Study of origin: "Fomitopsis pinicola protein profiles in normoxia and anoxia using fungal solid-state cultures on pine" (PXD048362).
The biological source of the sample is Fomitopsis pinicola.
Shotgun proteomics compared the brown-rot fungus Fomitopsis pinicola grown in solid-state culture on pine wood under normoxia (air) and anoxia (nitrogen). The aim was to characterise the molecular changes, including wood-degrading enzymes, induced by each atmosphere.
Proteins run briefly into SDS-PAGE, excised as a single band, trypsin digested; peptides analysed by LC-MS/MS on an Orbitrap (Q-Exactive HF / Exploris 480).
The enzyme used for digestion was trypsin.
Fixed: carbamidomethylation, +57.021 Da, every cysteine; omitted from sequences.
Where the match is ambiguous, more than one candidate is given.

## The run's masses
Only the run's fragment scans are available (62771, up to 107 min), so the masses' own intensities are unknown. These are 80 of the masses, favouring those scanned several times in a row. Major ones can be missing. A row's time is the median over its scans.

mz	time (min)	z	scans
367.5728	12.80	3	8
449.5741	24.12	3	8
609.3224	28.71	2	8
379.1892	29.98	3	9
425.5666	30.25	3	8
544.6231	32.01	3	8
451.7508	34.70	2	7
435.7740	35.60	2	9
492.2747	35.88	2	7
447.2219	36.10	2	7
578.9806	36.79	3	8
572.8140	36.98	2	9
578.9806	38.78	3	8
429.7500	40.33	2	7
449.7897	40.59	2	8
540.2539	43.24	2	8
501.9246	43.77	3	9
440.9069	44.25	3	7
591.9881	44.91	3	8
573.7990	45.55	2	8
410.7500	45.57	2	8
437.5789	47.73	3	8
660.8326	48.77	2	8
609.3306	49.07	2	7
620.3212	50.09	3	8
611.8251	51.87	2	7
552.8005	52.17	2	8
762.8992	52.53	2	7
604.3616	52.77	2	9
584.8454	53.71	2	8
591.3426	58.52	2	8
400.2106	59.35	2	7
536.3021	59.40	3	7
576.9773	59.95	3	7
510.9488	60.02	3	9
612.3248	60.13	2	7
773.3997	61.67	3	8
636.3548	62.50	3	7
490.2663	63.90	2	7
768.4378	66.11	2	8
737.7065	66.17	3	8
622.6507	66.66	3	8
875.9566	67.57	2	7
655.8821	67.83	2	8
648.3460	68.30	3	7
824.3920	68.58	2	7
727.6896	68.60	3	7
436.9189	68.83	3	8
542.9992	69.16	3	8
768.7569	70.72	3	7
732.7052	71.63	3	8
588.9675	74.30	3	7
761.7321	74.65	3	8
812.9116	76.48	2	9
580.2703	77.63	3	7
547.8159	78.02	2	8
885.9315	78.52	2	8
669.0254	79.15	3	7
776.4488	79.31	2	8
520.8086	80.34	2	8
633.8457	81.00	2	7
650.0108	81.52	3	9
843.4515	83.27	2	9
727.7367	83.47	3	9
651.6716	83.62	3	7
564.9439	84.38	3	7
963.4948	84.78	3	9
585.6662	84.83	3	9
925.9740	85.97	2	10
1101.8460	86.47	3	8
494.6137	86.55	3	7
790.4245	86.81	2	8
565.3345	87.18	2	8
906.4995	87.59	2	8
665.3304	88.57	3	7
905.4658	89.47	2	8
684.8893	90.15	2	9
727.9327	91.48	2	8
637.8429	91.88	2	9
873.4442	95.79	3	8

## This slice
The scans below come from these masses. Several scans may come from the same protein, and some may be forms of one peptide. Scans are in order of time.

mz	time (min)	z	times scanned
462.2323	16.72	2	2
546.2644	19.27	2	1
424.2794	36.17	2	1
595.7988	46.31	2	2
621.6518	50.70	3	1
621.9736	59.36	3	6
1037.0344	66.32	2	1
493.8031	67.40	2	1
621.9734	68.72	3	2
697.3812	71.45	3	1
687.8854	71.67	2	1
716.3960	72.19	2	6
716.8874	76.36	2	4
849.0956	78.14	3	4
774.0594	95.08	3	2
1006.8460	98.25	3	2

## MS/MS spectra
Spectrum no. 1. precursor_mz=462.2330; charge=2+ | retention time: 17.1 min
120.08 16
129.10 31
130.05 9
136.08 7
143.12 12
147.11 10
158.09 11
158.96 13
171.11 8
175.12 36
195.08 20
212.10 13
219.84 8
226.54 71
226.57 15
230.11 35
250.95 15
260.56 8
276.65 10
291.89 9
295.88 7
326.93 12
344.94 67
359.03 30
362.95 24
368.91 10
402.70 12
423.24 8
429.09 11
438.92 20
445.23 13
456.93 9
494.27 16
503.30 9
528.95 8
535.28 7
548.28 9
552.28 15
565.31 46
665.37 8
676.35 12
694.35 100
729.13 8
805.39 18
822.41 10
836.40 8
Fragment annotation: 175.12 = y1, 423.24 = y3, 494.27 = y4, 565.31 = y5, 694.35 = y6, 822.41 = y7, 230.11 = b2, 158.09 = y1-NH3, 548.28 = y5-NH3, 676.35 = y6-H2O, 805.39 = y7-NH3, 402.70 = y7-H2O++, 212.10 = b2-H2O, 120.08 = immonium F
Sequence: TQEAATFR (0.99)

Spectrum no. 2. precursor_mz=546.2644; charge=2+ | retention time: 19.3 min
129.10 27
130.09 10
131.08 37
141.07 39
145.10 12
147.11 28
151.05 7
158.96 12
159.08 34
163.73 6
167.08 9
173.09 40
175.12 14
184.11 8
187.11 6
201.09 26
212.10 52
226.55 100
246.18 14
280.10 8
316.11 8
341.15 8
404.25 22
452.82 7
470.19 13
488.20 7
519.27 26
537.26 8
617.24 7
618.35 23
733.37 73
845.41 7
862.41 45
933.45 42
Fragment annotation: 147.11 = y1, 246.18 = y2, 404.25 = y4, 519.27 = y5, 618.35 = y6, 733.37 = y7, 862.41 = y8, 933.45 = y9, 159.08 = b2, 129.10 = y1-H2O, 130.09 = y1-NH3, 141.07 = b2-H2O, 212.10 = b3-H2O, 341.15 = b4-H2O, 131.08 = a2, 537.26 = parent-H2O++, 145.10 = int TA-CO, 173.09 = int TA, 201.09 = int AE, 316.11 = int AED
Sequence: GTAEDVDSAVK (0.99)

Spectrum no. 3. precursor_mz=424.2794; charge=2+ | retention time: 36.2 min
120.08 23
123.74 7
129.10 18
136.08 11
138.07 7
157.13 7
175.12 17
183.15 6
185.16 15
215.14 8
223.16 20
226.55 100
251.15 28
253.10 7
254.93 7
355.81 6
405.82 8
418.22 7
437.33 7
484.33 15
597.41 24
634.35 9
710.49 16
Fragment annotation: 175.12 = y1, 484.33 = y4, 597.41 = y5, 710.49 = y6, 251.15 = b2, 223.16 = a2
Sequence: HLIPVLR (0.99)

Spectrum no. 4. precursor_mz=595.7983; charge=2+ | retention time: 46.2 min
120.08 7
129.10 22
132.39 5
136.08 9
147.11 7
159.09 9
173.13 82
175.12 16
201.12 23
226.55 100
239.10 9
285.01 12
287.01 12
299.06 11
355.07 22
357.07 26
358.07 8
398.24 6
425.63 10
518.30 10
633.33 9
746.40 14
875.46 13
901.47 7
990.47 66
Fragment annotation: 175.12 = y1, 518.30 = y4, 633.33 = y5, 746.40 = y6, 875.46 = y7, 990.47 = y8, 201.12 = b2, 173.13 = a2
Sequence: TVDELDTLER (0.99)

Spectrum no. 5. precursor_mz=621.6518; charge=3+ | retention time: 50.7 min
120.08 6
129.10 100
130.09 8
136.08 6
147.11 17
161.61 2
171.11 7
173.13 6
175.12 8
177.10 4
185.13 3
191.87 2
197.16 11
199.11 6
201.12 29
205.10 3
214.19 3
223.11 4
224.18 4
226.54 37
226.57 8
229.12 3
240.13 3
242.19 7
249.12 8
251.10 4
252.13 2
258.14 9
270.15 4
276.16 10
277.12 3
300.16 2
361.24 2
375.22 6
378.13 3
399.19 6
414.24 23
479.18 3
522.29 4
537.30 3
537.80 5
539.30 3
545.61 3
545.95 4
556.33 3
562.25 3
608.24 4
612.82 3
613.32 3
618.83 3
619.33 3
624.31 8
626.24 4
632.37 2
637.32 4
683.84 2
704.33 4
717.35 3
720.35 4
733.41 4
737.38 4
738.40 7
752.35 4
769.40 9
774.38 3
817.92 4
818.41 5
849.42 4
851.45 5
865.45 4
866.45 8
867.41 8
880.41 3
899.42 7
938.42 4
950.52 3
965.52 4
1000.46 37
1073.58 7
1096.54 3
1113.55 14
Fragment annotation: 147.11 = y1, 361.24 = y3, 632.37 = y6, 733.41 = y7, 1073.58 = y10, 537.30 = y10++, 618.83 = y11++, 769.40 = y14++, 817.92 = y15++, 545.61 = y15+++, 229.12 = b2, 129.10 = y1-H2O, 130.09 = y1-NH3, 242.19 = y2-H2O, 865.45 = y16-H2O++, 201.12 = a2, 136.08 = immonium Y, 545.95 = y15+++ isotope, 619.33 = y11++ isotope, 818.41 = y15++ isotope
Sequence: DLPTAEYPDKTDGVTLK (0.99)

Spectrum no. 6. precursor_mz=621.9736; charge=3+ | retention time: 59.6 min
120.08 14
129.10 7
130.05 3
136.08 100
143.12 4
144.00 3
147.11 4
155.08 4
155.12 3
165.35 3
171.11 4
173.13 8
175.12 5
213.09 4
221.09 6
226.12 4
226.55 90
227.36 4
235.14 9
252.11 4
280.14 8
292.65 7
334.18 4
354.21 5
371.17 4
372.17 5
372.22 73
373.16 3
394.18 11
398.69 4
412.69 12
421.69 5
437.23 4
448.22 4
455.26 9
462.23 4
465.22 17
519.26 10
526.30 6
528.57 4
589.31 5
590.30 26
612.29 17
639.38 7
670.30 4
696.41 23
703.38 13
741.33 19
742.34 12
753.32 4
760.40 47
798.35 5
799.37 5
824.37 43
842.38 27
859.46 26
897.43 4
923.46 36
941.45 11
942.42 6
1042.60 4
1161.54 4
Fragment annotation: 147.11 = y1, 372.22 = y4, 519.26 = y5, 590.30 = y6, 703.38 = y7, 760.40 = y8, 923.46 = y9, 462.23 = y9++, 280.14 = b3, 394.18 = b4, 465.22 = b5, 612.29 = b6, 741.33 = b7, 371.17 = b7++, 842.38 = b8, 421.69 = b8++, 941.45 = b9, 1161.54 = b11, 129.10 = y1-H2O, 354.21 = y4-H2O, 455.26 = y5-CH4SO, 526.30 = y6-CH4SO, 639.38 = y7-CH4SO, 859.46 = y9-CH4SO, 824.37 = b8-H2O, 412.69 = b8-H2O++, 143.12 = int GL-CO, 155.08 = int PG, 171.11 = int GL, 221.09 = int YG, 226.12 = int PGA, 252.11 = int HN, 334.18 = int YGL, 120.08 = immonium F, 136.08 = immonium Y
Sequence: AAHNAFETVYGLAM[+15.9949]PGAK (0.99)

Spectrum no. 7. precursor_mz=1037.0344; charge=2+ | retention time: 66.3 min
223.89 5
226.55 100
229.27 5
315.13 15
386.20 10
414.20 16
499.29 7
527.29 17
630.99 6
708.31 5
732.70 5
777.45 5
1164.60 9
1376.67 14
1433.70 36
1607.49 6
Fragment annotation: 1164.60 = y11, 1376.67 = y13, 1433.70 = y14, 315.13 = b4, 414.20 = b5, 527.29 = b6, 386.20 = a5, 499.29 = a6
Sequence: AGDAVLIGPDANGNFQSTVVK (0.90)

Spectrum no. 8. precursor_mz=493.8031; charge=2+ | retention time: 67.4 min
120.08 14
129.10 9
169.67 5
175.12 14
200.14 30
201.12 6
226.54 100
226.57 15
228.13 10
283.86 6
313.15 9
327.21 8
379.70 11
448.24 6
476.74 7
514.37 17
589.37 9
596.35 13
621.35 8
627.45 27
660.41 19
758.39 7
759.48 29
Fragment annotation: 175.12 = y1, 589.37 = y5, 660.41 = y6, 759.48 = y7, 228.13 = b2, 327.21 = b3, 200.14 = a2
Sequence: NLVASLLTR (0.99)

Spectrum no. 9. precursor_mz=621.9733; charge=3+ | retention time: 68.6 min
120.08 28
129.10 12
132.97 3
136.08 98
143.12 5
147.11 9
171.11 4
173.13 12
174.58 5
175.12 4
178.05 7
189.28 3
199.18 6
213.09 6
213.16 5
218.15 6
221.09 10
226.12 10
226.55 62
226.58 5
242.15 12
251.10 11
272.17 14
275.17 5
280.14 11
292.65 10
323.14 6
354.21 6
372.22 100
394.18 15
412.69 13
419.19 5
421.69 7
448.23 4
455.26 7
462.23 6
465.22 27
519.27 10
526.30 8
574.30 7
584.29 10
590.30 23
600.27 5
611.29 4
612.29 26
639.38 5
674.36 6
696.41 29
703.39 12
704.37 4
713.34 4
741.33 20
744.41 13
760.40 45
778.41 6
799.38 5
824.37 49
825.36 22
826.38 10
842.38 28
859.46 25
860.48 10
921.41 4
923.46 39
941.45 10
Same precursor as scan 6, but 9 min later. Recurring here: scan 6's y1, y4, y5, y6, y7, y8, y9 and y9++.
Fragment annotation: 147.11 = y1, 218.15 = y2, 275.17 = y3, 372.22 = y4, 519.27 = y5, 590.30 = y6, 703.39 = y7, 760.40 = y8, 923.46 = y9, 462.23 = y9++, 280.14 = b3, 394.18 = b4, 465.22 = b5, 612.29 = b6, 741.33 = b7, 842.38 = b8, 421.69 = b8++, 941.45 = b9, 129.10 = y1-H2O, 354.21 = y4-H2O, 455.26 = y5-CH4SO, 526.30 = y6-CH4SO, 639.38 = y7-CH4SO, 859.46 = y9-CH4SO, 824.37 = b8-H2O, 825.36 = b8-NH3, 412.69 = b8-H2O++, 584.29 = a6, 713.34 = a7, 143.12 = int GL-CO, 171.11 = int GL, 221.09 = int YG, 226.12 = int PGA, 242.15 = int GLA, 120.08 = immonium F, 136.08 = immonium Y
Sequence: AAHNAFETVYGLAM[+15.9949]PGAK (0.99)

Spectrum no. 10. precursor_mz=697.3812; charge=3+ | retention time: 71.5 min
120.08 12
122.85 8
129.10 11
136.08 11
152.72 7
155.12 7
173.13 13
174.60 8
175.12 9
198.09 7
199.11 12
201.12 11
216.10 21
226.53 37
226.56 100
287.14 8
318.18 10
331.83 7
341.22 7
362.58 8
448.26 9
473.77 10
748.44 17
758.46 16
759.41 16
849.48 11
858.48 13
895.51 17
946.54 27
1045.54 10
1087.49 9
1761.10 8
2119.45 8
Fragment annotation: 318.18 = y3, 748.44 = y7, 849.48 = y8, 946.54 = y9, 473.77 = y9++, 216.10 = b2, 287.14 = b3, 1045.54 = b10, 129.10 = y1-H2O, 198.09 = b2-H2O, 120.08 = immonium F
Sequence: NTAPFKGTVEVPTGLFINGK (0.90)

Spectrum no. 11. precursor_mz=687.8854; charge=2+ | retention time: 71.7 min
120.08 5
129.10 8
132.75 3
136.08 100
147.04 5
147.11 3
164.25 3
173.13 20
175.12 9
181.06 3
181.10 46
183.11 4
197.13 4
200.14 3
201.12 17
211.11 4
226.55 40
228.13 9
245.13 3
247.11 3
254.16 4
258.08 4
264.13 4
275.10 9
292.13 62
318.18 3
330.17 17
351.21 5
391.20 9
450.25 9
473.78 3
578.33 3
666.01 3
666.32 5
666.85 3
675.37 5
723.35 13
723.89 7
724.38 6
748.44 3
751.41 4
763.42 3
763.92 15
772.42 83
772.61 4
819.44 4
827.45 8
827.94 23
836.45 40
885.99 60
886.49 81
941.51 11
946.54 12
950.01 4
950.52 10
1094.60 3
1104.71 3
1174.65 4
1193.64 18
Compared with scan 10, this peptide measures about 715.37 Da lighter. Recurring here: that scan's y3, y7 and y9.
Fragment annotation: 147.11 = y1, 318.18 = y3, 578.33 = y5, 748.44 = y7, 946.54 = y9, 1174.65 = y11, 201.12 = b2, 330.17 = b3, 129.10 = y1-H2O, 183.11 = b2-H2O, 173.13 = a2, 120.08 = immonium F
Sequence: TVEVPTGLFINGK (0.80); alternatively anything else (0.20)

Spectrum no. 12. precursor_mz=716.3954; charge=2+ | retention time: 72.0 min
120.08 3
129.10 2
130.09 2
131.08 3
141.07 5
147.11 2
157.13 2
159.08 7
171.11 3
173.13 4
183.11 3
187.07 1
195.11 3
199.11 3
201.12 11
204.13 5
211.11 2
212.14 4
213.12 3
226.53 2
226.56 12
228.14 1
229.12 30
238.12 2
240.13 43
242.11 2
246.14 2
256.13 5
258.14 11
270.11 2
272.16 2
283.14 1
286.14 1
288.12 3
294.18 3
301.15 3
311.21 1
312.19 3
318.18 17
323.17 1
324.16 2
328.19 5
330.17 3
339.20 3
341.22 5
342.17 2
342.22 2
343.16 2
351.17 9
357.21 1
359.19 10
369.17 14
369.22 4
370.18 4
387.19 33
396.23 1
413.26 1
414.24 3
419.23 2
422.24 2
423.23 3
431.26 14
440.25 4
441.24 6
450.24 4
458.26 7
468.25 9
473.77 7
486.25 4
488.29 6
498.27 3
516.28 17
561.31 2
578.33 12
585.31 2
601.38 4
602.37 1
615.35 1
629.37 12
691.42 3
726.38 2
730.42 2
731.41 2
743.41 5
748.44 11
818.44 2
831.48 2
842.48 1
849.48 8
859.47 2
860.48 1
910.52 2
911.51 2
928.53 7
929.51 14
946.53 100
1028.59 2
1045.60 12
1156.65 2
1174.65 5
Against scan 10, the neutral mass is about 658.35 Da lighter. Recurring here: that scan's y3, y7, y8, y9 and y9++. Shifted by that mass: scan 10's b10 to 387.19 (b4 here).
Fragment annotation: 147.11 = y1, 204.13 = y2, 318.18 = y3, 431.26 = y4, 578.33 = y5, 691.42 = y6, 748.44 = y7, 849.48 = y8, 946.53 = y9, 473.77 = y9++, 1045.60 = y10, 1174.65 = y11, 159.08 = b2, 258.14 = b3, 387.19 = b4, 486.25 = b5, 129.10 = y1-H2O, 130.09 = y1-NH3, 301.15 = y3-NH3, 414.24 = y4-NH3, 561.31 = y5-NH3, 731.41 = y7-NH3, 831.48 = y8-H2O, 928.53 = y9-H2O, 929.51 = y9-NH3, 141.07 = b2-H2O, 240.13 = b3-H2O, 468.25 = b5-H2O, 131.08 = a2, 359.19 = a4, 458.26 = a5, 171.11 = int GL, 173.13 = int TV-CO, 183.11 = int TV-H2O, 199.11 = int PT, 201.12 = int TV, 211.11 = int VE-H2O, 228.14 = int IN, 229.12 = int VE, 238.12 = int PTG-H2O, 256.13 = int PTG, 272.16 = int TGL, 328.19 = int VEV, 330.17 = int TVE, 419.23 = int TGLF, 488.29 = int LFIN, 516.28 = int PTGLF, 629.37 = int PTGLFI, 120.08 = immonium F
Sequence: GTVEVPTGLFINGK (0.99)

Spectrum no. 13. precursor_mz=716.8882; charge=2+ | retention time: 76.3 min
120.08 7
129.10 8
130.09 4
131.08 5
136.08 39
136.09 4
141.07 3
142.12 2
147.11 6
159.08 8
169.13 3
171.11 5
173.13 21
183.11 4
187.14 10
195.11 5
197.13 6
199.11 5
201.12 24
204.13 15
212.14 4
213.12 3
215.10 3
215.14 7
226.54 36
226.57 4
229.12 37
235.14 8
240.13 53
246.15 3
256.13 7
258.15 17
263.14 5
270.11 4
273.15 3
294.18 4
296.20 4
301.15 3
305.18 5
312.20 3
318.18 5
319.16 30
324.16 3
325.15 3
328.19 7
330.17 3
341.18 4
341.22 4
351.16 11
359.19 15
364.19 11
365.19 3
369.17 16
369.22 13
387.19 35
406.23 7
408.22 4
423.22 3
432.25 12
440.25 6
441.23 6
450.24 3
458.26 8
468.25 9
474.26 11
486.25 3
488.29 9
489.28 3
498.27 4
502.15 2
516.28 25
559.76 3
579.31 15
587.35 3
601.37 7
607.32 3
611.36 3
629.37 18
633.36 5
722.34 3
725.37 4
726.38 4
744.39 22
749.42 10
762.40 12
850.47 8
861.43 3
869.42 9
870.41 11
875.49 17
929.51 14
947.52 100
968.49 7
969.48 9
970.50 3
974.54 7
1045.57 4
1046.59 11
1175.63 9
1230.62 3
Relative to scan 12, the neutral mass is about 0.99 Da heavier. The peaks in common include scan 12's b2, b3, b4, b5, y1 and y2. Shifted by that mass: scan 12's y3 to 319.16, y4 to 432.25, y5 to 579.31, y7 to 749.42, y8 to 850.47.
Fragment annotation: 147.11 = y1, 204.13 = y2, 319.16 = y3, 432.25 = y4, 579.31 = y5, 749.42 = y7, 850.47 = y8, 947.52 = y9, 474.26 = y9++, 1046.59 = y10, 1175.63 = y11, 159.08 = b2, 258.15 = b3, 387.19 = b4, 486.25 = b5, 129.10 = y1-H2O, 130.09 = y1-NH3, 301.15 = y3-H2O, 929.51 = y9-H2O, 141.07 = b2-H2O, 240.13 = b3-H2O, 369.17 = b4-H2O, 468.25 = b5-H2O, 131.08 = a2, 359.19 = a4, 458.26 = a5, 256.13 = int PTG, 318.18 = int GLF, 328.19 = int VEV, 516.28 = int PTGLF, 629.37 = int PTGLFI, 120.08 = immonium F
Sequence: GTVEVPTGLFIN[+0.9840]GK (0.99)

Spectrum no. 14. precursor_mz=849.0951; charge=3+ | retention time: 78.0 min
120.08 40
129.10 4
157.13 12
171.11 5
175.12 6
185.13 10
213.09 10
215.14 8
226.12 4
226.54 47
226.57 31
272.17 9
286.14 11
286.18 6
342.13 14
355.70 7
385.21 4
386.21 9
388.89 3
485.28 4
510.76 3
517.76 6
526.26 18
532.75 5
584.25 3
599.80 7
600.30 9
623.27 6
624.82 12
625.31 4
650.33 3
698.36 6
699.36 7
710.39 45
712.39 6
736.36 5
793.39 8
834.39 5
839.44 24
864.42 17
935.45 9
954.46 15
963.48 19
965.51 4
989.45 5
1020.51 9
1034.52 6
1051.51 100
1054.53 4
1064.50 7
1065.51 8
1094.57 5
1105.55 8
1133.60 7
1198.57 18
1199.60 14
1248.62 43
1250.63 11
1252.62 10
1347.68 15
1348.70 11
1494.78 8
Fragment annotation: 175.12 = y1, 272.17 = y2, 386.21 = y3, 485.28 = y4, 710.39 = y6, 355.70 = y6++, 839.44 = y7, 954.46 = y8, 1051.51 = y9, 526.26 = y9++, 1198.57 = y10, 599.80 = y10++, 185.13 = b2, 623.27 = b6, 736.36 = b7, 793.39 = b8, 864.42 = b9, 963.48 = b10, 1020.51 = b11, 510.76 = b11++, 1133.60 = b12, 1248.62 = b13, 624.82 = b13++, 1347.68 = b14, 1494.78 = b15, 157.13 = a2, 286.18 = a3, 171.11 = int LG, 213.09 = int PD, 226.12 = int PQ, 286.14 = int GLD, 342.13 = int PDE, 385.21 = int VGLD, 120.08 = immonium F, 600.30 = y10++ isotope
Sequence: ALEDGHLGAVGLDVFPDEPQVNPR (0.99)

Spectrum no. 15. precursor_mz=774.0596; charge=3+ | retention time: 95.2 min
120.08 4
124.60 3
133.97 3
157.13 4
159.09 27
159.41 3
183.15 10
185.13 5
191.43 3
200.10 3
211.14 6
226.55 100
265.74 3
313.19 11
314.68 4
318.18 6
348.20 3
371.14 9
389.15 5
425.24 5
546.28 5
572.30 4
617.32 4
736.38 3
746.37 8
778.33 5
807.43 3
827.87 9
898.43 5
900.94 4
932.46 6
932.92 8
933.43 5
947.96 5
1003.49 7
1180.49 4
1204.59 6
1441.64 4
Fragment annotation: 318.18 = y3, 546.28 = y5, 617.32 = y6, 746.37 = y7, 932.46 = y9, 1003.49 = y10, 898.43 = y17++, 947.96 = y18++, 185.13 = b2, 313.19 = b3, 1204.59 = b11, 157.13 = a2
Sequence: LAQLVEDNIDALASVEALDNGK with a sodium ion in place of a proton (+21.982 Da) (unlocalised) (0.90)

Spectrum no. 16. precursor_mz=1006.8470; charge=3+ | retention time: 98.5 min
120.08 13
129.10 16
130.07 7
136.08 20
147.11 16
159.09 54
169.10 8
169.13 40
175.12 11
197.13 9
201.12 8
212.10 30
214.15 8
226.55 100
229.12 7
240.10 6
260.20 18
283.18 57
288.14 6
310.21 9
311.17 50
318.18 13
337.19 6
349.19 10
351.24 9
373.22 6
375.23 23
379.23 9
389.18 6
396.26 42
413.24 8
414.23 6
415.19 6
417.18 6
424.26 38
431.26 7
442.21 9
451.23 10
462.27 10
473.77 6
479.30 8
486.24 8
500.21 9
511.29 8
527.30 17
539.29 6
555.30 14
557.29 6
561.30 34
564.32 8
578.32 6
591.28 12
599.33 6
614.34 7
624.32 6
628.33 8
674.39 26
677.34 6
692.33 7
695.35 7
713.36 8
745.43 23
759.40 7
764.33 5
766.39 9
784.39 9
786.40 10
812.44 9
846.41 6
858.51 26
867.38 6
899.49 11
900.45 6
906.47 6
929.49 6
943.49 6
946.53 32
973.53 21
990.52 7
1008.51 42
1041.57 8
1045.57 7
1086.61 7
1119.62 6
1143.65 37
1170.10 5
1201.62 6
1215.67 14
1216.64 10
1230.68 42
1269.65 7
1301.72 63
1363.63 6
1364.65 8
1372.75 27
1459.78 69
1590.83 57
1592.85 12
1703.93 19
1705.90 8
Relative to scan 10, this peptide measures about 928.40 Da heavier. The peaks in common include that scan's y3, y9 and y9++.
Fragment annotation: 147.11 = y1, 318.18 = y3, 431.26 = y4, 578.32 = y5, 946.53 = y9, 473.77 = y9++, 1045.57 = y20++, 417.18 = b3, 129.10 = y1-H2O, 561.30 = y5-NH3, 674.39 = y6-NH3, 500.21 = b4-H2O, 764.33 = b6-H2O, 389.18 = a3, 120.08 = immonium F, 136.08 = immonium Y, 159.09 = immonium W
Sequence: [+42.0106]-STWTYTFNTAPFKGTVEVPTGLFINGK (0.90)

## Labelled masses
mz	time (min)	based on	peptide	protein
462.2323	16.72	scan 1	TQEAATFR	AB hydrolase-1 domain-containing protein (S8F3A6)
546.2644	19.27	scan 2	GTAEDVDSAVK	Aldehyde dehydrogenase domain-containing protein (S8DX43)
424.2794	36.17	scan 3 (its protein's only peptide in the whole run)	HLIPVLR	NAD-binding protein (S8E5V5) (rests on one peptide)
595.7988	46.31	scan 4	TVDELDTLER	Tr-type G domain-containing protein (S8DYU7)
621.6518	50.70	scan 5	DLPTAEYPDKTDGVTLK	AB hydrolase-1 domain-containing protein (S8F3A6)
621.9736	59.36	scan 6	AAHNAFETVYGLAM[+15.9949]PGAK	Aldehyde dehydrogenase domain-containing protein (S8DX43)
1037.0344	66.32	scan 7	AGDAVLIGPDANGNFQSTVVK	Tr-type G domain-containing protein (S8DYU7)
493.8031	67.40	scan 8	NLVASLLTR	Tr-type G domain-containing protein (S8DYU7)
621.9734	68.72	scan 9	AAHNAFETVYGLAM[+15.9949]PGAK	Aldehyde dehydrogenase domain-containing protein (S8DX43)
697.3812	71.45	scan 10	NTAPFKGTVEVPTGLFINGK	Aldehyde dehydrogenase domain-containing protein (S8DX43)
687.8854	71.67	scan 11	TVEVPTGLFINGK (uncertain)	Aldehyde dehydrogenase domain-containing protein (S8DX43), if the peptide is right
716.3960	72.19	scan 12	GTVEVPTGLFINGK	Aldehyde dehydrogenase domain-containing protein (S8DX43)
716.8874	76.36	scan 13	GTVEVPTGLFIN[+0.9840]GK	Aldehyde dehydrogenase domain-containing protein (S8DX43)
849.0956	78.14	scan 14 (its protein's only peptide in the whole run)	ALEDGHLGAVGLDVFPDEPQVNPR	2-hydroxyacid dehydrogenase (A0A165QN86) (rests on one peptide)
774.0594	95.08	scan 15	LAQLVEDNIDALASVEALDNGK with a sodium ion in place of a proton (+21.982 Da); the site is not settled	Aldehyde dehydrogenase domain-containing protein (S8DX43)
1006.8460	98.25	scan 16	[+42.0106]-STWTYTFNTAPFKGTVEVPTGLFINGK	Aldehyde dehydrogenase domain-containing protein (S8DX43)

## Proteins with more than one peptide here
- Scans 1 and 5: 2 peptides of AB hydrolase-1 domain-containing protein (FOMPIDRAFT_1170528, S8F3A6, Fomitopsis schrenkii). These scans cover residues 223-239 and 243-250 of its 344 residues.
- Scans 2, 6, 9, 10, 12, 13, 15 and 16: 6 peptides of Aldehyde dehydrogenase domain-containing protein (FOMPIDRAFT_1131909, S8DX43, Fomitopsis schrenkii). These scans cover residues 2-28, 55-83 and 91-112 of its 498 residues. Scan 11 may belong here too.
- Scans 4, 7 and 8: 3 peptides of Tr-type G domain-containing protein (FOMPIDRAFT_1052102, S8DYU7, Fomitopsis schrenkii). These scans cover residues 100-108, 146-155 and 463-483 of its 617 residues.